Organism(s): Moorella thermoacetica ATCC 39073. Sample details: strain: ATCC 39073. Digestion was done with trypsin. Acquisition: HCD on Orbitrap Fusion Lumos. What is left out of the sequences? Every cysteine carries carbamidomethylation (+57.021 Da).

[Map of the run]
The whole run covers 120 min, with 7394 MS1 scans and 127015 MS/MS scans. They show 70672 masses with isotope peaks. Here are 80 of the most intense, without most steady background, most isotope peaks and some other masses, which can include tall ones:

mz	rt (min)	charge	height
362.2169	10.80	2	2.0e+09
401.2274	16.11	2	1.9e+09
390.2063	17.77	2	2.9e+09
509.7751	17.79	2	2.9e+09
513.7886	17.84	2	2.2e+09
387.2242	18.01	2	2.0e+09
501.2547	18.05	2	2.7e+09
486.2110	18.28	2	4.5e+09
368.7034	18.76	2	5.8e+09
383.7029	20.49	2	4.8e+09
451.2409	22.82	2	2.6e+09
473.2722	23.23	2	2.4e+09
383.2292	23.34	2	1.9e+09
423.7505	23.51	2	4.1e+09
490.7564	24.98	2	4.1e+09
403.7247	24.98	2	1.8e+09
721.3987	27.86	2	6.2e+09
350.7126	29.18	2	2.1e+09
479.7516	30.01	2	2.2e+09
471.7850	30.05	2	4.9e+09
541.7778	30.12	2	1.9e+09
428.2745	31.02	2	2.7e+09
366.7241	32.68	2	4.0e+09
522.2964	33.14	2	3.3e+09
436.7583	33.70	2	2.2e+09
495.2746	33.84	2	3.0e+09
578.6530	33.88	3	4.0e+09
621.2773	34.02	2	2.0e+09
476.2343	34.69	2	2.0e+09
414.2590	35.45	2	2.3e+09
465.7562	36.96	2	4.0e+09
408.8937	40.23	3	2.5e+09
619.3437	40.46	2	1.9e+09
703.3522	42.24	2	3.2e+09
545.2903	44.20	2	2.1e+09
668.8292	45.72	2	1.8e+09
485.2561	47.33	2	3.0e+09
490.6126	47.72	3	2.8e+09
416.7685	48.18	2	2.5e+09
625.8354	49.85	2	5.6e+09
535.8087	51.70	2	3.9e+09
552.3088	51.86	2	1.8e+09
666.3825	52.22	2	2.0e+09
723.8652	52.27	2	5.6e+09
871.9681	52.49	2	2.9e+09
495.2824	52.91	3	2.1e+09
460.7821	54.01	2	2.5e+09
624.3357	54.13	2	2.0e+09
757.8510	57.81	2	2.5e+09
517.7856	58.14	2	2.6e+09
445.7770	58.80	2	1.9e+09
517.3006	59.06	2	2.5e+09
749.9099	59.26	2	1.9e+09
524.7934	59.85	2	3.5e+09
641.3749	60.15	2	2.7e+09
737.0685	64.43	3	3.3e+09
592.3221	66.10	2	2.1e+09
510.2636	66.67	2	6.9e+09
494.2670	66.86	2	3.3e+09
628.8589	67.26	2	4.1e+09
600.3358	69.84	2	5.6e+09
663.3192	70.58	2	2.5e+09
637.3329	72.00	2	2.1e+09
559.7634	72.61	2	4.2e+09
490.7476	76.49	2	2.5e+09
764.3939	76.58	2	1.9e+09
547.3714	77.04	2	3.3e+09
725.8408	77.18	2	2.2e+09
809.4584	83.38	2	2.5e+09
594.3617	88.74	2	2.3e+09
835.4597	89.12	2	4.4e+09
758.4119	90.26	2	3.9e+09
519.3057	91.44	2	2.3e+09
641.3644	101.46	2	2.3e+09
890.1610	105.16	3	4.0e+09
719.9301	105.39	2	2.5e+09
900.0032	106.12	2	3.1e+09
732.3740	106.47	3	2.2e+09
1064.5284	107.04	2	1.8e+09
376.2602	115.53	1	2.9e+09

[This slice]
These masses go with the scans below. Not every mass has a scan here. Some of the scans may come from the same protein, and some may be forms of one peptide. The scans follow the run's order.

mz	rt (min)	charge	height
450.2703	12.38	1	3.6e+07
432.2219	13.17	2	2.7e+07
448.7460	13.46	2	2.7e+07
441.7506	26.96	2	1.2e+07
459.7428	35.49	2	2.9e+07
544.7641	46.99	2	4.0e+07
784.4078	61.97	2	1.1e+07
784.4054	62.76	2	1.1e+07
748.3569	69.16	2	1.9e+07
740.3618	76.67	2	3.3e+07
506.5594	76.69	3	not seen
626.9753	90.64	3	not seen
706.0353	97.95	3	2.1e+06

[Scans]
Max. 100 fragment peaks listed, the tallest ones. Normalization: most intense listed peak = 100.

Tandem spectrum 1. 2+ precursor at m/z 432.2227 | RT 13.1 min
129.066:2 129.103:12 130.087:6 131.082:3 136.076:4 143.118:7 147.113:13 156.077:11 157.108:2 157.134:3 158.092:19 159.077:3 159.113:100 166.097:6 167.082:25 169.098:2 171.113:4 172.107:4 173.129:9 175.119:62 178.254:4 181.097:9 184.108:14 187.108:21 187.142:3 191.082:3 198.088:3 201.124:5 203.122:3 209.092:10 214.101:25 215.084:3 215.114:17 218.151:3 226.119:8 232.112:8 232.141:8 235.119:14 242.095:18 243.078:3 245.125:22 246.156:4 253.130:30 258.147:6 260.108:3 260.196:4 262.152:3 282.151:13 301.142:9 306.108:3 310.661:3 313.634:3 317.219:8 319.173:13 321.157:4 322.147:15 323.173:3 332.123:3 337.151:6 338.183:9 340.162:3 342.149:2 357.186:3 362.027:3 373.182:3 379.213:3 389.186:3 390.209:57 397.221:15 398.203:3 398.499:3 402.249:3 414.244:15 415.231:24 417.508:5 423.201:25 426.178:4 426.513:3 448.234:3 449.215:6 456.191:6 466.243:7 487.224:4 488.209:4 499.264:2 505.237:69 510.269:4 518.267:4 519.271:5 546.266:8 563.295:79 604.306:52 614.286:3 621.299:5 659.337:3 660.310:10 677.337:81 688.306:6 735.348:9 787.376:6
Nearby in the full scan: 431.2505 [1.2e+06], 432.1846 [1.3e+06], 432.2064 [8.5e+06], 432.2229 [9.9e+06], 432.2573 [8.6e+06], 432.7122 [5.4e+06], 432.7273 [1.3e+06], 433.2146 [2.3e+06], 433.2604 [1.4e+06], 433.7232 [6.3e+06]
Best candidate: SVNPQYR
Chance of being right: 99%
Other contenders: -
Peak annotations: 175.119 -> y1, 338.183 -> y2, 466.243 -> y3, 563.295 -> y4, 282.151 -> y4²⁺, 677.337 -> y5, 187.108 -> b2, 398.203 -> b4, 157.108 -> y1-H2O, 158.092 -> y1-NH3, 321.157 -> y2-NH3, 448.234 -> y3-H2O, 449.215 -> y3-NH3, 546.266 -> y4-NH3, 660.310 -> y5-NH3, 169.098 -> b2-H2O, 159.113 -> a2, 340.162 -> int. NPQ, 136.076 -> immonium Y
Further peaks fit a co-eluting peptide: QMVDASGR (2+, m/z 432.21): 232.141 -> y2, 260.108 -> b2, 319.173 -> y3, 390.209 -> y4, 505.237 -> y5, 604.306 -> y6, 735.348 -> y7

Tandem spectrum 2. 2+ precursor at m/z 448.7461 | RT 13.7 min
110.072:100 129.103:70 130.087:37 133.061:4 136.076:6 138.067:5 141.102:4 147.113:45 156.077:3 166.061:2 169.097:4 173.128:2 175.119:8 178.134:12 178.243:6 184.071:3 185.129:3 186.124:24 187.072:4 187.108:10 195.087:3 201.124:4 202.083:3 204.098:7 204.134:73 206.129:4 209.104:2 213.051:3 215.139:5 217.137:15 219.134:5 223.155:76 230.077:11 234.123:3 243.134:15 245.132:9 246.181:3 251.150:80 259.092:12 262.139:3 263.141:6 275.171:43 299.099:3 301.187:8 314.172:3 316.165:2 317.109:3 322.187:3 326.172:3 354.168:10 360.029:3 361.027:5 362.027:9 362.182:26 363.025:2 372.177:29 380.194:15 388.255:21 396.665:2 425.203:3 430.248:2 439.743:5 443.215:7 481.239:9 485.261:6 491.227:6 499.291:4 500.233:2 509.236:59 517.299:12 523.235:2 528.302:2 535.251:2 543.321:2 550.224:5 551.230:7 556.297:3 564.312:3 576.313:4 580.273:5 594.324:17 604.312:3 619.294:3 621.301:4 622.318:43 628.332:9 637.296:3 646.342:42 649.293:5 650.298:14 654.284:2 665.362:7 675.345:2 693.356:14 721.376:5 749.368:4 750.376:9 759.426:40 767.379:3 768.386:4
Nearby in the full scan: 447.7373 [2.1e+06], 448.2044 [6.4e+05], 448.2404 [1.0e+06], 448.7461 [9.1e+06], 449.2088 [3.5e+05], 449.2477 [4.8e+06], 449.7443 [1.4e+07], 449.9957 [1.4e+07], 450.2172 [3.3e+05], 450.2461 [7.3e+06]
Best candidate: HLEELAGK
Chance of being right: 99%
Other contenders: -
Peak annotations: 147.113 -> y1, 204.134 -> y2, 275.171 -> y3, 388.255 -> y4, 517.299 -> y5, 646.342 -> y6, 759.426 -> y7, 251.150 -> b2, 380.194 -> b3, 509.236 -> b4, 622.318 -> b5, 693.356 -> b6, 750.376 -> b7, 129.103 -> y1-H2O, 130.087 -> y1-NH3, 186.124 -> y2-H2O, 187.108 -> y2-NH3, 499.291 -> y5-H2O, 628.332 -> y6-H2O, 362.182 -> b3-H2O, 491.227 -> b4-H2O, 604.312 -> b5-H2O, 675.345 -> b6-H2O, 223.155 -> a2, 481.239 -> a4, 594.324 -> a5, 665.362 -> a6, 439.743 -> parent-H2O²⁺, 185.129 -> int. LA, 215.139 -> int. LE-CO, 243.134 -> int. LE, 259.092 -> int. EE, 314.172 -> int. ELA, 354.168 -> int. LEE-H2O, 372.177 -> int. LEE, 443.215 -> int. EELA, 485.261 -> int. LEEL, 110.072 -> immonium H

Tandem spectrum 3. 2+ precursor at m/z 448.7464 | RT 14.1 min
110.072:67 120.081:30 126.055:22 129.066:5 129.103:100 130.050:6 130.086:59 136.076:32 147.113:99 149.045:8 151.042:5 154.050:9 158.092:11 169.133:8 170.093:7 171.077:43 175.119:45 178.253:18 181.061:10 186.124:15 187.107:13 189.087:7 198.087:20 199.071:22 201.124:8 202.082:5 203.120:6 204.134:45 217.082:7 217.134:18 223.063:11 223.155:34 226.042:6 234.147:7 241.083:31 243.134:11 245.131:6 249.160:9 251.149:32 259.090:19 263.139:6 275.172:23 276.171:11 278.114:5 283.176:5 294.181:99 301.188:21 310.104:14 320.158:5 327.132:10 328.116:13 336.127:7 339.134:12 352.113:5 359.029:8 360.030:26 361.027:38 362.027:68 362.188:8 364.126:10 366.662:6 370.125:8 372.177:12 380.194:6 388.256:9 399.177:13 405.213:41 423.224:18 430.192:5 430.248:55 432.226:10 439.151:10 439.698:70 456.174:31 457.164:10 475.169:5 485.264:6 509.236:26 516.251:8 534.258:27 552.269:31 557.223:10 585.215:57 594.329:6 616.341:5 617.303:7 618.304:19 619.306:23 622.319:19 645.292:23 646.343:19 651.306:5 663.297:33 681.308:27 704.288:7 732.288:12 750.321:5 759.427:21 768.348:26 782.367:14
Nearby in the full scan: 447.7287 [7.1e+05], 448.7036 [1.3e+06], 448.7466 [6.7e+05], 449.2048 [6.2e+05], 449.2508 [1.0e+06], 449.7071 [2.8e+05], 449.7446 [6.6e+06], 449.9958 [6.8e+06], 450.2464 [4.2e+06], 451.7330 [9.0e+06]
The same precursor as scan 2 and at about the same time. Recurring here: scan 2's b4, b5, y1, y2, y3, y4, y6 and y7.
Best candidate: HLEELAGK
Chance of being right: 99%
Other contenders: -
Peak annotations: 147.113 -> y1, 204.134 -> y2, 275.172 -> y3, 388.256 -> y4, 646.343 -> y6, 759.427 -> y7, 251.149 -> b2, 380.194 -> b3, 509.236 -> b4, 622.319 -> b5, 129.103 -> y1-H2O, 130.086 -> y1-NH3, 186.124 -> y2-H2O, 187.107 -> y2-NH3, 223.155 -> a2, 594.329 -> a5, 372.177 -> int. LEE, 485.264 -> int. LEEL, 110.072 -> immonium H

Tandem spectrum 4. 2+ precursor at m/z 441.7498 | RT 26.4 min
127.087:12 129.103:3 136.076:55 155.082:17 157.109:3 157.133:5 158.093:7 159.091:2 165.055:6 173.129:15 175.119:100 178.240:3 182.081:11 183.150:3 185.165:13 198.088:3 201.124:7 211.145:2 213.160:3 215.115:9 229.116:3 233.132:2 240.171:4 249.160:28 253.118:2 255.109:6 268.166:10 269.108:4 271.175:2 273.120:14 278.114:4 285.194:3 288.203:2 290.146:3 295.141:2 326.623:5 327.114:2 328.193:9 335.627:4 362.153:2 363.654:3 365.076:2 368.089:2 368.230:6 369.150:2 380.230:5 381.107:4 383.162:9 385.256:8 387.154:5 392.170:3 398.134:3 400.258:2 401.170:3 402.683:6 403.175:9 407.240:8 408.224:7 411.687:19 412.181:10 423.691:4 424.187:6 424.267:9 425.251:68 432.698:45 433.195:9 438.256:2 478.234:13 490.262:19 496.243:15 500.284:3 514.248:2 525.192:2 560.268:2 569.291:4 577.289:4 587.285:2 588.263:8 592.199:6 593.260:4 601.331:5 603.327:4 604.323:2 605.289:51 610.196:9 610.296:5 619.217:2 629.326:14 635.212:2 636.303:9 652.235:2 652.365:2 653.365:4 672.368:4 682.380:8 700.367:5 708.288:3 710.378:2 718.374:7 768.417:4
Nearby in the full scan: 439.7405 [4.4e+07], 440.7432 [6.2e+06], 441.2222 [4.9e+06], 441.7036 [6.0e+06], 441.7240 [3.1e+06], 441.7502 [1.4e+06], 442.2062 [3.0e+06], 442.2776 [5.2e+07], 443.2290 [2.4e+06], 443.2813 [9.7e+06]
Best candidate: TVLSTYAK
Chance of being right: 70%
Other contenders: -
Peak annotations: 569.291 -> y5, 682.380 -> y6, 201.124 -> b2, 129.103 -> y1-H2O, 718.374 -> b7-H2O, 173.129 -> a2, 136.076 -> immonium Y

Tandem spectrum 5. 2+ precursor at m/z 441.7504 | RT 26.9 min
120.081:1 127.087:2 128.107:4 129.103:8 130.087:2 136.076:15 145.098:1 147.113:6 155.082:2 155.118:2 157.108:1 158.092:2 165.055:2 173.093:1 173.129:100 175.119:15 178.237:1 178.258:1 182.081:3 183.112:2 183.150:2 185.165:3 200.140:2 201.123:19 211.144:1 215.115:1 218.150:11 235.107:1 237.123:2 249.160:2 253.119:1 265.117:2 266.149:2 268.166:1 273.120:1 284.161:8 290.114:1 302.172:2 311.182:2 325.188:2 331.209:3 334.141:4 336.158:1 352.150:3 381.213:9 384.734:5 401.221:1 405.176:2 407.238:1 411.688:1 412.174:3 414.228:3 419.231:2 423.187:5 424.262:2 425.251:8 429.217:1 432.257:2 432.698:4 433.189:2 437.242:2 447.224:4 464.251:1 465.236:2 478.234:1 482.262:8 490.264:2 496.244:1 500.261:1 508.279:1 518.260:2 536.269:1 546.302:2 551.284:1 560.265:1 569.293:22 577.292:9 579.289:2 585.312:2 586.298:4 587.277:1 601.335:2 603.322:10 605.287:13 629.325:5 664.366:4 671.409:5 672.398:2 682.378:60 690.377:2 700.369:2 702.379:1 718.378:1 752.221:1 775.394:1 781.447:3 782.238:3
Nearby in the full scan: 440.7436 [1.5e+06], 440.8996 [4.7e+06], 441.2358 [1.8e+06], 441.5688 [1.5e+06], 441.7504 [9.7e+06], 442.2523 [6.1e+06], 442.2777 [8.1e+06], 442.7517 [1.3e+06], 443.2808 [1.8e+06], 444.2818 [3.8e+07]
Best candidate: TVLSTYAK
Chance of being right: 99%
Other contenders: -
Peak annotations: 147.113 -> y1, 218.150 -> y2, 381.213 -> y3, 482.262 -> y4, 569.293 -> y5, 682.378 -> y6, 781.447 -> y7, 201.123 -> b2, 129.103 -> y1-H2O, 130.087 -> y1-NH3, 200.140 -> y2-H2O, 464.251 -> y4-H2O, 465.236 -> y4-NH3, 551.284 -> y5-H2O, 664.366 -> y6-H2O, 183.112 -> b2-H2O, 718.378 -> b7-H2O, 173.129 -> a2, 235.107 -> int. YA, 237.123 -> int. TY-CO, 265.117 -> int. TY, 284.161 -> int. LST-H2O, 302.172 -> int. LST, 334.141 -> int. STY-H2O, 336.158 -> int. TYA, 352.150 -> int. STY, 423.187 -> int. STYA, 136.076 -> immonium Y
Further peaks fit a co-eluting peptide: RPGMYIGNTGVR (3+, m/z 440.90): 175.119 -> y1, 311.182 -> b3, 331.209 -> y3, 432.257 -> y4, 546.302 -> y5, 603.322 -> y6, 605.287 -> b5, 775.394 -> b7

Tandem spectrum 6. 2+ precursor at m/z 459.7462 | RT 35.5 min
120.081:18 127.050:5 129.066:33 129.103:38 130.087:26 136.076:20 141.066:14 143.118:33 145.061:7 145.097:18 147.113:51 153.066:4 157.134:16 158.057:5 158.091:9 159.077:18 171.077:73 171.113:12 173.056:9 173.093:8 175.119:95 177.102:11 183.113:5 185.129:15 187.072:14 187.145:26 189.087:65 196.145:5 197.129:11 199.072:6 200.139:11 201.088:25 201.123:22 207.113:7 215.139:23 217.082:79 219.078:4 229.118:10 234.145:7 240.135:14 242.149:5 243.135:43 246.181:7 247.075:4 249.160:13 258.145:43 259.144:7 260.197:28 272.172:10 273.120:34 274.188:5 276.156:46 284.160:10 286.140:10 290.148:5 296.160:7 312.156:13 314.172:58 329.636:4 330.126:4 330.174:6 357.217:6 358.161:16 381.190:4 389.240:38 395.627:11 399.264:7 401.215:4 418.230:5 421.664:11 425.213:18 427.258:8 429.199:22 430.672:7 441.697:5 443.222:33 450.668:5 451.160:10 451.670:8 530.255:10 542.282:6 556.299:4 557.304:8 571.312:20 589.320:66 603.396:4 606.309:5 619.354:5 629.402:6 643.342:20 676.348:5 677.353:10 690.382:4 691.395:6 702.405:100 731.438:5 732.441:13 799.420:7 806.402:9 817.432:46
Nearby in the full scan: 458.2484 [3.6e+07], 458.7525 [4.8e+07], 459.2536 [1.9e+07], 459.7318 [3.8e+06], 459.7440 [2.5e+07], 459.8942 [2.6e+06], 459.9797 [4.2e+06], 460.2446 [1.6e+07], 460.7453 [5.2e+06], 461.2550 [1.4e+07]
Best candidate: TDLEALEK
Chance of being right: 90%
Other contenders: -
Peak annotations: 147.113 -> y1, 276.156 -> y2, 389.240 -> y3, 589.320 -> y5, 702.405 -> y6, 817.432 -> y7, 217.082 -> b2, 129.103 -> y1-H2O, 130.087 -> y1-NH3, 258.145 -> y2-H2O, 571.312 -> y5-H2O, 799.420 -> y7-H2O, 199.072 -> b2-H2O, 312.156 -> b3-H2O, 189.087 -> a2, 296.160 -> int. LEA-H2O, 314.172 -> int. LEA, 358.161 -> int. DLE, 427.258 -> int. LEAL, 429.199 -> int. DLEA

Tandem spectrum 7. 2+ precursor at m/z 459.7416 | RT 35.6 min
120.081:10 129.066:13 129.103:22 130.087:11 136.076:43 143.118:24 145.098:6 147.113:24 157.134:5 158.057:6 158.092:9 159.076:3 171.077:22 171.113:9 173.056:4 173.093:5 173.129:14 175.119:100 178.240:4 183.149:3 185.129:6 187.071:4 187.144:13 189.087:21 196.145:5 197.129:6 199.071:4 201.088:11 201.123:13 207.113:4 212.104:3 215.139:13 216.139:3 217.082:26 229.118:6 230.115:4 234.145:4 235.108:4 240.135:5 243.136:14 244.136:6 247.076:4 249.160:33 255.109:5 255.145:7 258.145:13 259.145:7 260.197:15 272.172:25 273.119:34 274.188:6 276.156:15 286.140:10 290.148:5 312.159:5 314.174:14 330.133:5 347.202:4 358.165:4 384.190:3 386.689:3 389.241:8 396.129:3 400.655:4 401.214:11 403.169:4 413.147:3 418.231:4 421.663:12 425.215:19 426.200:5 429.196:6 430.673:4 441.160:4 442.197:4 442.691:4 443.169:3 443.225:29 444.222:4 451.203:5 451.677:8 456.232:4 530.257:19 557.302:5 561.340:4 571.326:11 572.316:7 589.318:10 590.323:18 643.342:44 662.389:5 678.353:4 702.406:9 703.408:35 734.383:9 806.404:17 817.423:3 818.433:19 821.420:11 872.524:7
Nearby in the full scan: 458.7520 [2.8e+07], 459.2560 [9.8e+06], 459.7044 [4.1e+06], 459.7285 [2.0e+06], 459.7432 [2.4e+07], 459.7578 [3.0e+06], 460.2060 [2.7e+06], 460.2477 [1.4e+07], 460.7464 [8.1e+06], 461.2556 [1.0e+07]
The same precursor as scan 6 and at about the same time. Recurring here: that scan's b2, y1, y2, y3, y5, y6 and y7.
Best candidate: TDLEALEK
Chance of being right: 99%
Other contenders: -
Peak annotations: 147.113 -> y1, 276.156 -> y2, 389.241 -> y3, 589.318 -> y5, 702.406 -> y6, 817.423 -> y7, 217.082 -> b2, 129.103 -> y1-H2O, 130.087 -> y1-NH3, 258.145 -> y2-H2O, 199.071 -> b2-H2O, 312.159 -> b3-H2O, 189.087 -> a2

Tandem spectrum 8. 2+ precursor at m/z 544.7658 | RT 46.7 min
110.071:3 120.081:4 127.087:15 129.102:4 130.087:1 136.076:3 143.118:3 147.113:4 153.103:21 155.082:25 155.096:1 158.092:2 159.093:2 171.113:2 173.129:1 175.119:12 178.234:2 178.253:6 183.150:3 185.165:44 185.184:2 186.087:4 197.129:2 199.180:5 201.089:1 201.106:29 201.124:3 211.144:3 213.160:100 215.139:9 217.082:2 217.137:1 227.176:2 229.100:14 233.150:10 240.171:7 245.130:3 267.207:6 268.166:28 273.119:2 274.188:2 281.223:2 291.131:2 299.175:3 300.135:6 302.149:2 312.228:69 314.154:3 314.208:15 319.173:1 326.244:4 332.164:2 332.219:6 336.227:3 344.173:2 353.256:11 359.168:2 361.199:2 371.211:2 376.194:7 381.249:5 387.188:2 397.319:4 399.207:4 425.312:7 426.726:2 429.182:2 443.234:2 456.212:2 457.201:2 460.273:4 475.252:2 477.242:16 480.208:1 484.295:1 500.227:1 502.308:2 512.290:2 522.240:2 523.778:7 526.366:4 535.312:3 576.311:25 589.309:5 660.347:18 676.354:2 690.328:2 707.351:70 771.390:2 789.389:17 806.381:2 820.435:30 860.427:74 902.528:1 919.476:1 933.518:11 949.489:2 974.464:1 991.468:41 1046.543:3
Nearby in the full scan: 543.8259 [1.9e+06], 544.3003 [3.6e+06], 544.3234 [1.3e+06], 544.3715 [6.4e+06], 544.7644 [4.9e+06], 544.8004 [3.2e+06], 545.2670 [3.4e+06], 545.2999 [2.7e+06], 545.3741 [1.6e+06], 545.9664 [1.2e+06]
Best candidate: PMAEAEVWR
Chance of being right: 99%
Other contenders: -
Peak annotations: 175.119 -> y1, 361.199 -> y2, 460.273 -> y3, 589.309 -> y4, 660.347 -> y5, 789.389 -> y6, 860.427 -> y7, 991.468 -> y8, 229.100 -> b2, 300.135 -> b3, 429.182 -> b4, 158.092 -> y1-NH3, 344.173 -> y2-NH3, 443.234 -> y3-NH3, 771.390 -> y6-H2O, 201.106 -> a2, 159.093 -> immonium W

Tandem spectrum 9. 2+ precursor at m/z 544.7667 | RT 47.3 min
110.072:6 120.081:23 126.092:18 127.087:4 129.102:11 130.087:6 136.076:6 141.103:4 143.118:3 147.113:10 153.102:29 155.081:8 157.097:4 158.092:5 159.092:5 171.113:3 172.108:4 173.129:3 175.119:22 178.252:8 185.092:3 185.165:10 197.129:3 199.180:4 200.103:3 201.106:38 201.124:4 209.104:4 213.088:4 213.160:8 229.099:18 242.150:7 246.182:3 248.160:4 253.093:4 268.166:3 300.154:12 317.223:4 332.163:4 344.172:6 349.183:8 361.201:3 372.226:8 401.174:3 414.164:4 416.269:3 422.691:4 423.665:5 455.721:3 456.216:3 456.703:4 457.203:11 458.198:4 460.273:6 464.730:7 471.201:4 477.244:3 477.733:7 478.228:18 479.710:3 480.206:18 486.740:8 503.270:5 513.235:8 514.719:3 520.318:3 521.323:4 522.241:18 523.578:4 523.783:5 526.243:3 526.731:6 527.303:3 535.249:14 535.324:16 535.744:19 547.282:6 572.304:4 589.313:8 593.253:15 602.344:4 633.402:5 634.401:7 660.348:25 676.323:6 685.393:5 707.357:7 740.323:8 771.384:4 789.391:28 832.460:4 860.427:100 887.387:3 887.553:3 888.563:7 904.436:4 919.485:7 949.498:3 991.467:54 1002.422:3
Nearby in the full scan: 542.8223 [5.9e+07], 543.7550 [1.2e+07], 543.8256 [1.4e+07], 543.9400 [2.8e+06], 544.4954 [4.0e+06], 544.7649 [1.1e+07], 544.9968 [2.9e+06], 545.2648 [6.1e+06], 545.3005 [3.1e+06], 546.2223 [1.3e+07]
Same precursor as scan 8. The peaks in common include scan 8's y1, y2, y3, y4, y5, y6, y7 and y8.
Best candidate: PMAEAEVWR
Chance of being right: 99%
Other contenders: -
Peak annotations: 175.119 -> y1, 361.201 -> y2, 460.273 -> y3, 589.313 -> y4, 660.348 -> y5, 789.391 -> y6, 860.427 -> y7, 991.467 -> y8, 229.099 -> b2, 158.092 -> y1-NH3, 344.172 -> y2-NH3, 771.384 -> y6-H2O, 201.106 -> a2, 300.154 -> int. AEV, 159.092 -> immonium W

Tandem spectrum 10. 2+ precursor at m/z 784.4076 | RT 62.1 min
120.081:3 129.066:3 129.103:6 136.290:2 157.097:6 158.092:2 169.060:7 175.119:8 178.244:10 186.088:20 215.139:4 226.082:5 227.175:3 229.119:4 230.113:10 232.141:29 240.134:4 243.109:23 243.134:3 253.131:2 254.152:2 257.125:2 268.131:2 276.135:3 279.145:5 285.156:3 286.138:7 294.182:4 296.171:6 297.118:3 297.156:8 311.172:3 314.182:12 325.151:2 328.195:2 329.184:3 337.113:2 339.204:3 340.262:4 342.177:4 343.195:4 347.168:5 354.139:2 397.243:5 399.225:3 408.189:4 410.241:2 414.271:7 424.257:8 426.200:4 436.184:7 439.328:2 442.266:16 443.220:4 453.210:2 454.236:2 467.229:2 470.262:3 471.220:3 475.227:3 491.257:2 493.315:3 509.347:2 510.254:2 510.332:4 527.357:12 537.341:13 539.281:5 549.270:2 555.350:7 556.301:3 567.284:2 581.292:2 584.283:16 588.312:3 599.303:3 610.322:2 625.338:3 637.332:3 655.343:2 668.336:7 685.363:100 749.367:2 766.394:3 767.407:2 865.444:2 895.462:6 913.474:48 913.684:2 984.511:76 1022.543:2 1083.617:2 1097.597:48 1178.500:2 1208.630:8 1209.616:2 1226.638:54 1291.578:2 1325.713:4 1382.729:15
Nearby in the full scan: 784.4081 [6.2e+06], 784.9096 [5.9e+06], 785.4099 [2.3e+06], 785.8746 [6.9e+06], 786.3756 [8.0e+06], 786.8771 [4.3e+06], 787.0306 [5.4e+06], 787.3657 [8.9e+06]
Best candidate: GQGVELAEVPLQDGR
Chance of being right: 99%
Other contenders: -
Peak annotations: 175.119 -> y1, 232.141 -> y2, 347.168 -> y3, 475.227 -> y4, 588.312 -> y5, 685.363 -> y6, 913.474 -> y8, 984.511 -> y9, 1097.597 -> y10, 1226.638 -> y11, 1325.713 -> y12, 1382.729 -> y13, 186.088 -> b2, 243.109 -> b3, 342.177 -> b4, 471.220 -> b5, 655.343 -> b7, 668.336 -> y6-NH3, 767.407 -> y7-NH3, 895.462 -> y8-H2O, 1208.630 -> y11-H2O, 1209.616 -> y11-NH3, 169.060 -> b2-NH3, 226.082 -> b3-NH3, 325.151 -> b4-NH3, 453.210 -> b5-H2O, 637.332 -> b7-H2O, 865.444 -> b9-H2O, 158.092 -> a2, 314.182 -> a4, 129.103 -> int. GV-CO, 157.097 -> int. GV, 215.139 -> int. EL-CO, 229.119 -> int. VE, 243.134 -> int. EL, 268.131 -> int. GVE-H2O, 285.156 -> int. QGV, 286.138 -> int. GVE, 339.204 -> int. PLQ, 399.225 -> int. GVEL

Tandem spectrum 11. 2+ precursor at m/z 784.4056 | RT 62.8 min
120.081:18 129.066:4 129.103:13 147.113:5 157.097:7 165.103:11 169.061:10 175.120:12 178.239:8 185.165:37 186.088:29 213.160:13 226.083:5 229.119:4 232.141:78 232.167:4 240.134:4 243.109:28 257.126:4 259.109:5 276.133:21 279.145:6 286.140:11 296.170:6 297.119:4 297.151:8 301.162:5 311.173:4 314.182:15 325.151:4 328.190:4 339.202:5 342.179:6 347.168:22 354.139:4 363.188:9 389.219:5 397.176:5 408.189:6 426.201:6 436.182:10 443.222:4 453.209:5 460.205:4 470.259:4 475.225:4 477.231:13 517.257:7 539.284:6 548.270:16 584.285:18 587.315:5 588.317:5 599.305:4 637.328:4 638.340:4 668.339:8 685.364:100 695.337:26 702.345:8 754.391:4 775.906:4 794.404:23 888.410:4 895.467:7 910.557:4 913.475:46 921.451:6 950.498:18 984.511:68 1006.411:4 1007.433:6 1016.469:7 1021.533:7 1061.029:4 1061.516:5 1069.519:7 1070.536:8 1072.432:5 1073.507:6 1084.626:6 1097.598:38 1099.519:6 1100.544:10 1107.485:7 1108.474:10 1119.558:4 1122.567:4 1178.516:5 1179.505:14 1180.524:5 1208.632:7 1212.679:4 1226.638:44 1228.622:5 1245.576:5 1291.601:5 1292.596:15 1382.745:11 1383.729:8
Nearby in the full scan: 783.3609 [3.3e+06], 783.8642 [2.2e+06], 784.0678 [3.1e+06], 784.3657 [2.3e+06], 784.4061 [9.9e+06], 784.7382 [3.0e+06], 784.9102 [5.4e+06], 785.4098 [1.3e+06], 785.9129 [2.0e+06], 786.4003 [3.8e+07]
Same precursor as scan 10. Recurring here: that scan's y3, y4, y5, y6, y8, y9, y10 and y11.
Best candidate: GQGVELAEVPLQDGR
Chance of being right: 99%
Other contenders: -
Peak annotations: 175.120 -> y1, 232.141 -> y2, 347.168 -> y3, 475.225 -> y4, 588.317 -> y5, 685.364 -> y6, 913.475 -> y8, 984.511 -> y9, 1097.598 -> y10, 1226.638 -> y11, 186.088 -> b2, 243.109 -> b3, 342.179 -> b4, 668.339 -> y6-NH3, 895.467 -> y8-H2O, 1208.632 -> y11-H2O, 169.061 -> b2-NH3, 226.083 -> b3-NH3, 325.151 -> b4-NH3, 453.209 -> b5-H2O, 637.328 -> b7-H2O, 314.182 -> a4, 129.103 -> int. GV-CO, 157.097 -> int. GV, 229.119 -> int. VE, 286.140 -> int. GVE, 339.202 -> int. PLQ
Further peaks fit a co-eluting peptide: IVDTTLRDGEQTAGVVFANSEK (3+, m/z 784.07): 147.113 -> y1, 213.160 -> b2, 328.190 -> b3, 363.188 -> y3, 477.231 -> y4, 548.270 -> y5, 695.337 -> y6, 794.404 -> y7, 950.498 -> y9, 1021.533 -> y10, 1228.622 -> b11

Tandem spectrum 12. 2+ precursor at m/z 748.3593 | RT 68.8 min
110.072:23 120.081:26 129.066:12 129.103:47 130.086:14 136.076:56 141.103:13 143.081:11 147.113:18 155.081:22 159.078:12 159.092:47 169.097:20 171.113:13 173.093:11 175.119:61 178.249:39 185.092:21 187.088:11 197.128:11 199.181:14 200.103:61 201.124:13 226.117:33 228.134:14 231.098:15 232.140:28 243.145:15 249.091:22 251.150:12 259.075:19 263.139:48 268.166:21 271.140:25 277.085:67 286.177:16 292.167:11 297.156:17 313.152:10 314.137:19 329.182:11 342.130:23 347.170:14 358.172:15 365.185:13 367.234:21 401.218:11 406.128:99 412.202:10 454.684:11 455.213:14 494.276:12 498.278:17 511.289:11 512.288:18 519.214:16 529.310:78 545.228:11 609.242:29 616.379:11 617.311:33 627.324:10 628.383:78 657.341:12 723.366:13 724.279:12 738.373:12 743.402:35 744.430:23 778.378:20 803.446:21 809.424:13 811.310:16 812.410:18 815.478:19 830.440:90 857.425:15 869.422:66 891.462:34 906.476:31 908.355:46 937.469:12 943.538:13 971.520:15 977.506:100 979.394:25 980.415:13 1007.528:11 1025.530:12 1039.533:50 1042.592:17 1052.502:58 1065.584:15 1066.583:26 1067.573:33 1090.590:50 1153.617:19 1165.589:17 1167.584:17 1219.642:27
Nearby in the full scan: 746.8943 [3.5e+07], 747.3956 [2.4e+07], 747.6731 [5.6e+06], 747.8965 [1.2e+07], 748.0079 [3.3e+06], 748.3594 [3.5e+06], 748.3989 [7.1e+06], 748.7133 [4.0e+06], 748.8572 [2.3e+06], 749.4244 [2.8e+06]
Best candidate: M[Oxidation]EELFSDVPASVR
Chance of being right: 99%
Other contenders: -
Peak annotations: 175.119 -> y1, 529.310 -> y5, 628.383 -> y6, 743.402 -> y7, 830.440 -> y8, 977.506 -> y9, 1090.590 -> y10, 1219.642 -> y11, 277.085 -> b2, 406.128 -> b3, 519.214 -> b4, 512.288 -> y5-NH3, 259.075 -> b2-H2O, 342.130 -> b3-CH4SO, 455.213 -> b4-CH4SO, 249.091 -> a2, 268.166 -> int. VPA, 120.081 -> immonium F

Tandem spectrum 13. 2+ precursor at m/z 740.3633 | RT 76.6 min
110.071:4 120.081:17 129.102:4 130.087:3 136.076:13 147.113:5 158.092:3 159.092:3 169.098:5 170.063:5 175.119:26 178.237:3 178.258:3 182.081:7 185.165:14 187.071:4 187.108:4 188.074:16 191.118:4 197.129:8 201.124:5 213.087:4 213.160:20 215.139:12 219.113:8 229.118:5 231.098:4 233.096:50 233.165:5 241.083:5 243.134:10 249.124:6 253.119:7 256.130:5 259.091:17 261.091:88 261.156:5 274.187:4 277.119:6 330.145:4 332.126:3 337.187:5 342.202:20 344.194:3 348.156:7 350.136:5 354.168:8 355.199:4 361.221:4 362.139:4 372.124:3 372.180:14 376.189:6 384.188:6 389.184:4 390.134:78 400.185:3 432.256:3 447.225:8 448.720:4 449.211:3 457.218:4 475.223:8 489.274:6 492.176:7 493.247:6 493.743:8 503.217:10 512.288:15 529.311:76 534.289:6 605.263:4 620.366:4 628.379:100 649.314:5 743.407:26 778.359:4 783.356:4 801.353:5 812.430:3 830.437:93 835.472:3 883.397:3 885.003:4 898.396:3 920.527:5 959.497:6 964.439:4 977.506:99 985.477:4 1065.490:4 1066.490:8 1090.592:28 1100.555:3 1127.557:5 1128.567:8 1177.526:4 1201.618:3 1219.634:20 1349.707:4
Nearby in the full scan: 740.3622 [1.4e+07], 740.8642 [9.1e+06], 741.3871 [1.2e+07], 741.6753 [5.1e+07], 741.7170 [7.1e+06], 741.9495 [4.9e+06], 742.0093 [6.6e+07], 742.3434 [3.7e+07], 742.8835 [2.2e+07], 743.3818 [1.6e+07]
Against scan 12, this peptide measures about 15.99 Da lighter. The peaks in common include scan 12's y1, y5, y6, y7, y8, y9, y10 and y11. Moved by the same mass: scan 12's b2 to 261.091, b3 to 390.134, b4 to 503.217.
Best candidate: MEELFSDVPASVR
Chance of being right: 99%
Other contenders: -
Peak annotations: 175.119 -> y1, 274.187 -> y2, 361.221 -> y3, 432.256 -> y4, 529.311 -> y5, 628.379 -> y6, 743.407 -> y7, 830.437 -> y8, 977.506 -> y9, 1090.592 -> y10, 1219.634 -> y11, 261.091 -> b2, 390.134 -> b3, 503.217 -> b4, 158.092 -> y1-NH3, 344.194 -> y3-NH3, 512.288 -> y5-NH3, 812.430 -> y8-H2O, 959.497 -> y9-H2O, 1201.618 -> y11-H2O, 372.124 -> b3-H2O, 233.096 -> a2, 362.139 -> a3, 475.223 -> a4, 169.098 -> int. PA, 187.108 -> int. SV, 197.129 -> int. VP, 215.139 -> int. EL-CO, 231.098 -> int. EE-CO, 241.083 -> int. EE-H2O, 243.134 -> int. EL, 256.130 -> int. PAS, 259.091 -> int. EE, 332.126 -> int. FSD-H2O, 350.136 -> int. FSD, 354.168 -> int. EEL-H2O, 355.199 -> int. VPAS, 372.180 -> int. EEL, 120.081 -> immonium F

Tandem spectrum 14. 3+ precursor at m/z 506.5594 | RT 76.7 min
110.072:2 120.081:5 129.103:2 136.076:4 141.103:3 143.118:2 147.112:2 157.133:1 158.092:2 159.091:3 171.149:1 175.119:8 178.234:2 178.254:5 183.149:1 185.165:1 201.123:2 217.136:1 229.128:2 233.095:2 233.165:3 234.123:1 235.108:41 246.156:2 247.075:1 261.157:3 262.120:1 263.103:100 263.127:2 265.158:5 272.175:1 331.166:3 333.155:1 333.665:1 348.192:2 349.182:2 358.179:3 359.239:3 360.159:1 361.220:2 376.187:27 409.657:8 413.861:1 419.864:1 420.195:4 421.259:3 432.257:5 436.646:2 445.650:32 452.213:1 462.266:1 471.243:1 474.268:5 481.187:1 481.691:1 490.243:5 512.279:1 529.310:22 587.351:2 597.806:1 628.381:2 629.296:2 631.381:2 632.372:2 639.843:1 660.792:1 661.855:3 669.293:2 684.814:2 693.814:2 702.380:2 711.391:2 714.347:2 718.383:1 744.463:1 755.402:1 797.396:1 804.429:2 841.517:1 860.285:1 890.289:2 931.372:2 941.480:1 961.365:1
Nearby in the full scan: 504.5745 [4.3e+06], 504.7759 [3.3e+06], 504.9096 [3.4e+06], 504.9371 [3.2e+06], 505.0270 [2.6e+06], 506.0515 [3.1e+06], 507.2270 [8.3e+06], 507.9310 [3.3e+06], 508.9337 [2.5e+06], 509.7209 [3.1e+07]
Relative to scan 13, this peptide measures about 37.94 Da heavier. The peaks in common include that scan's y1, y3, y4, y5 and y6.
Best candidate: MEELFSDVPASVR + a calcium ion in place of two protons (+37.947 Da) (site open)
Chance of being right: 90%
Other contenders: -
Peak annotations: 175.119 -> y1, 361.220 -> y3, 432.257 -> y4, 529.310 -> y5, 265.158 -> y5²⁺, 628.381 -> y6, 629.296 -> y11²⁺, 419.864 -> y11³⁺, 693.814 -> y12²⁺, 890.289 -> b7, 158.092 -> y1-NH3, 512.279 -> y5-NH3, 684.814 -> y12-H2O²⁺, 233.095 -> a2, 120.081 -> immonium F

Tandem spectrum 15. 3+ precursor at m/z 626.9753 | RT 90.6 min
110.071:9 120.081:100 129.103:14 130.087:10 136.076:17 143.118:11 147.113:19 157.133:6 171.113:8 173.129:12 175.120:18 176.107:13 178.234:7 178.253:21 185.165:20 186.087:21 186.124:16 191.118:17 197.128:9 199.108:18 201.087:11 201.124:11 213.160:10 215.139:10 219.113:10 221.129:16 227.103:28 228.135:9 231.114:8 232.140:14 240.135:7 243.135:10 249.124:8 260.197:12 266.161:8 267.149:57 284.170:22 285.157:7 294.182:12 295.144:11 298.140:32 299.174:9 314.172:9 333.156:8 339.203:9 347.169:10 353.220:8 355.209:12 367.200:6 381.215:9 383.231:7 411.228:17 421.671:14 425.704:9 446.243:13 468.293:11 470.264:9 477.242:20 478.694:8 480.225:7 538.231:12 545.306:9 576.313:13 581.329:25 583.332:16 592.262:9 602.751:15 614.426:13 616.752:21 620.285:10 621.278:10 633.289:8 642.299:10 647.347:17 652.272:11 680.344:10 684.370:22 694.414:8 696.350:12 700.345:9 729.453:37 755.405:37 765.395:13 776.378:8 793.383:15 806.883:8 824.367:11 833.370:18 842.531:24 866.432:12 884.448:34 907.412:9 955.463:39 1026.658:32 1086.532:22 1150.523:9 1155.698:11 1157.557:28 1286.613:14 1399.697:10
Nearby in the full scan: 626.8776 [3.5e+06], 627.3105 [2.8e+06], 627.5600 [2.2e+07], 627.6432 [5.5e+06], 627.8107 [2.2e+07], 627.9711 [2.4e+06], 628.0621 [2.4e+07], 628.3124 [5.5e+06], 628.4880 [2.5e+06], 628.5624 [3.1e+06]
Best candidate: FFGQIEAMAEATDLAHK
Chance of being right: 99%
Other contenders: -
Peak annotations: 147.113 -> y1, 284.170 -> y2, 355.209 -> y3, 468.293 -> y4, 684.370 -> y6, 755.405 -> y7, 884.448 -> y8, 1086.532 -> y10, 1157.557 -> y11, 1286.613 -> y12, 1399.697 -> y13, 700.345 -> y13²⁺, 866.432 -> y16²⁺, 295.144 -> b2, 480.225 -> b4, 793.383 -> b7, 129.103 -> y1-H2O, 130.087 -> y1-NH3, 266.161 -> y2-H2O, 907.412 -> b8-NH3, 267.149 -> a2, 765.395 -> a7, 299.174 -> int. GQI, 314.172 -> int. IEA, 333.156 -> int. FGQ, 446.243 -> int. FGQI, 110.071 -> immonium H, 120.081 -> immonium F

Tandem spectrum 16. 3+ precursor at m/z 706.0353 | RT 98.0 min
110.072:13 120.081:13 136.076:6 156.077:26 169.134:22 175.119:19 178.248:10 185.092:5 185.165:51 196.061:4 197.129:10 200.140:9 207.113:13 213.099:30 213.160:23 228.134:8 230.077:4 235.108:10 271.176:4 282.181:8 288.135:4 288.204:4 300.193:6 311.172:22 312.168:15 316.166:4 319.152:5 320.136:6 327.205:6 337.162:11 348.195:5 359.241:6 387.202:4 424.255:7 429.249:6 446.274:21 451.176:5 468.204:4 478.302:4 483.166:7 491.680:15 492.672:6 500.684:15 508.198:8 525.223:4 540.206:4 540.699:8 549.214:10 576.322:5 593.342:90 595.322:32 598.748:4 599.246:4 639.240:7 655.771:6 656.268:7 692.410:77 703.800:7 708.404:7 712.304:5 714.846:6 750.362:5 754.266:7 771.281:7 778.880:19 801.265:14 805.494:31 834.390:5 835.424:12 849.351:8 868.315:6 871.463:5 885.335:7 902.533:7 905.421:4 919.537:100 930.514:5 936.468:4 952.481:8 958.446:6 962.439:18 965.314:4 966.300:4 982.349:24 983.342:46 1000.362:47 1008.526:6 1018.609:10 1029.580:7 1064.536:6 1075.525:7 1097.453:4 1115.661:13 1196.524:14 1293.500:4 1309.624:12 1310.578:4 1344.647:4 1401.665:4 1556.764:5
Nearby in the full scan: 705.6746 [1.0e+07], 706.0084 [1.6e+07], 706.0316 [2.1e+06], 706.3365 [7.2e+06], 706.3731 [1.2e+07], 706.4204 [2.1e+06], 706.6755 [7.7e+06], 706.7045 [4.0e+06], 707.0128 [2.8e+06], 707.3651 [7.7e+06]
Best candidate: LVSFLGAGAYEHYIPSVVGH
Chance of being right: 99%
Other contenders: -
Peak annotations: 156.077 -> y1, 213.099 -> y2, 312.168 -> y3, 595.322 -> y6, 708.404 -> y7, 871.463 -> y8, 1008.526 -> y9, 714.846 -> y13²⁺, 750.362 -> y14²⁺, 1556.764 -> y15, 778.880 -> y15²⁺, 835.424 -> y16²⁺, 952.481 -> y18²⁺, 213.160 -> b2, 300.193 -> b3, 282.181 -> b3-H2O, 429.249 -> b4-H2O, 185.165 -> a2, 348.195 -> int. SFL, 110.072 -> immonium H, 120.081 -> immonium F, 136.076 -> immonium Y

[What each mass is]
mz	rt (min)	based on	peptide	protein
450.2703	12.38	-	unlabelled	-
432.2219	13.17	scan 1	SVNPQYR	gcvPA
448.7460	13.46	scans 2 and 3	HLEELAGK	gcvPA
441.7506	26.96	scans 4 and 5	TVLSTYAK	gcvPA
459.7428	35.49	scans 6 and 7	TDLEALEK	gcvPA
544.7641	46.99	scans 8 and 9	PMAEAEVWR	gcvPA
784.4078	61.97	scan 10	GQGVELAEVPLQDGR	gcvPA
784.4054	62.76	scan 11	GQGVELAEVPLQDGR	gcvPA
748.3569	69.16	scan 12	M[Oxidation]EELFSDVPASVR	gcvPA
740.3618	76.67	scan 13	MEELFSDVPASVR	gcvPA
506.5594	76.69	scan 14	MEELFSDVPASVR plus a calcium ion in place of two protons (+37.947 Da), site not determined	gcvPA
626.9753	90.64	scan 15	FFGQIEAMAEATDLAHK	gcvPA
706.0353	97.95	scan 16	LVSFLGAGAYEHYIPSVVGH	gcvPA

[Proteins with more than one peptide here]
- Scans 1, 2, 3, 5, 6, 7, 8, 9, 10, 11, 12, 13, 14, 15 and 16: 9 peptides of Probable glycine dehydrogenase (decarboxylating) subunit 1 (gcvPA, Q2RH48). These scans cover residues 23-35, 45-61, 65-84, 158-195 and 211-227 of its 444 residues. Scan 4 may belong here too.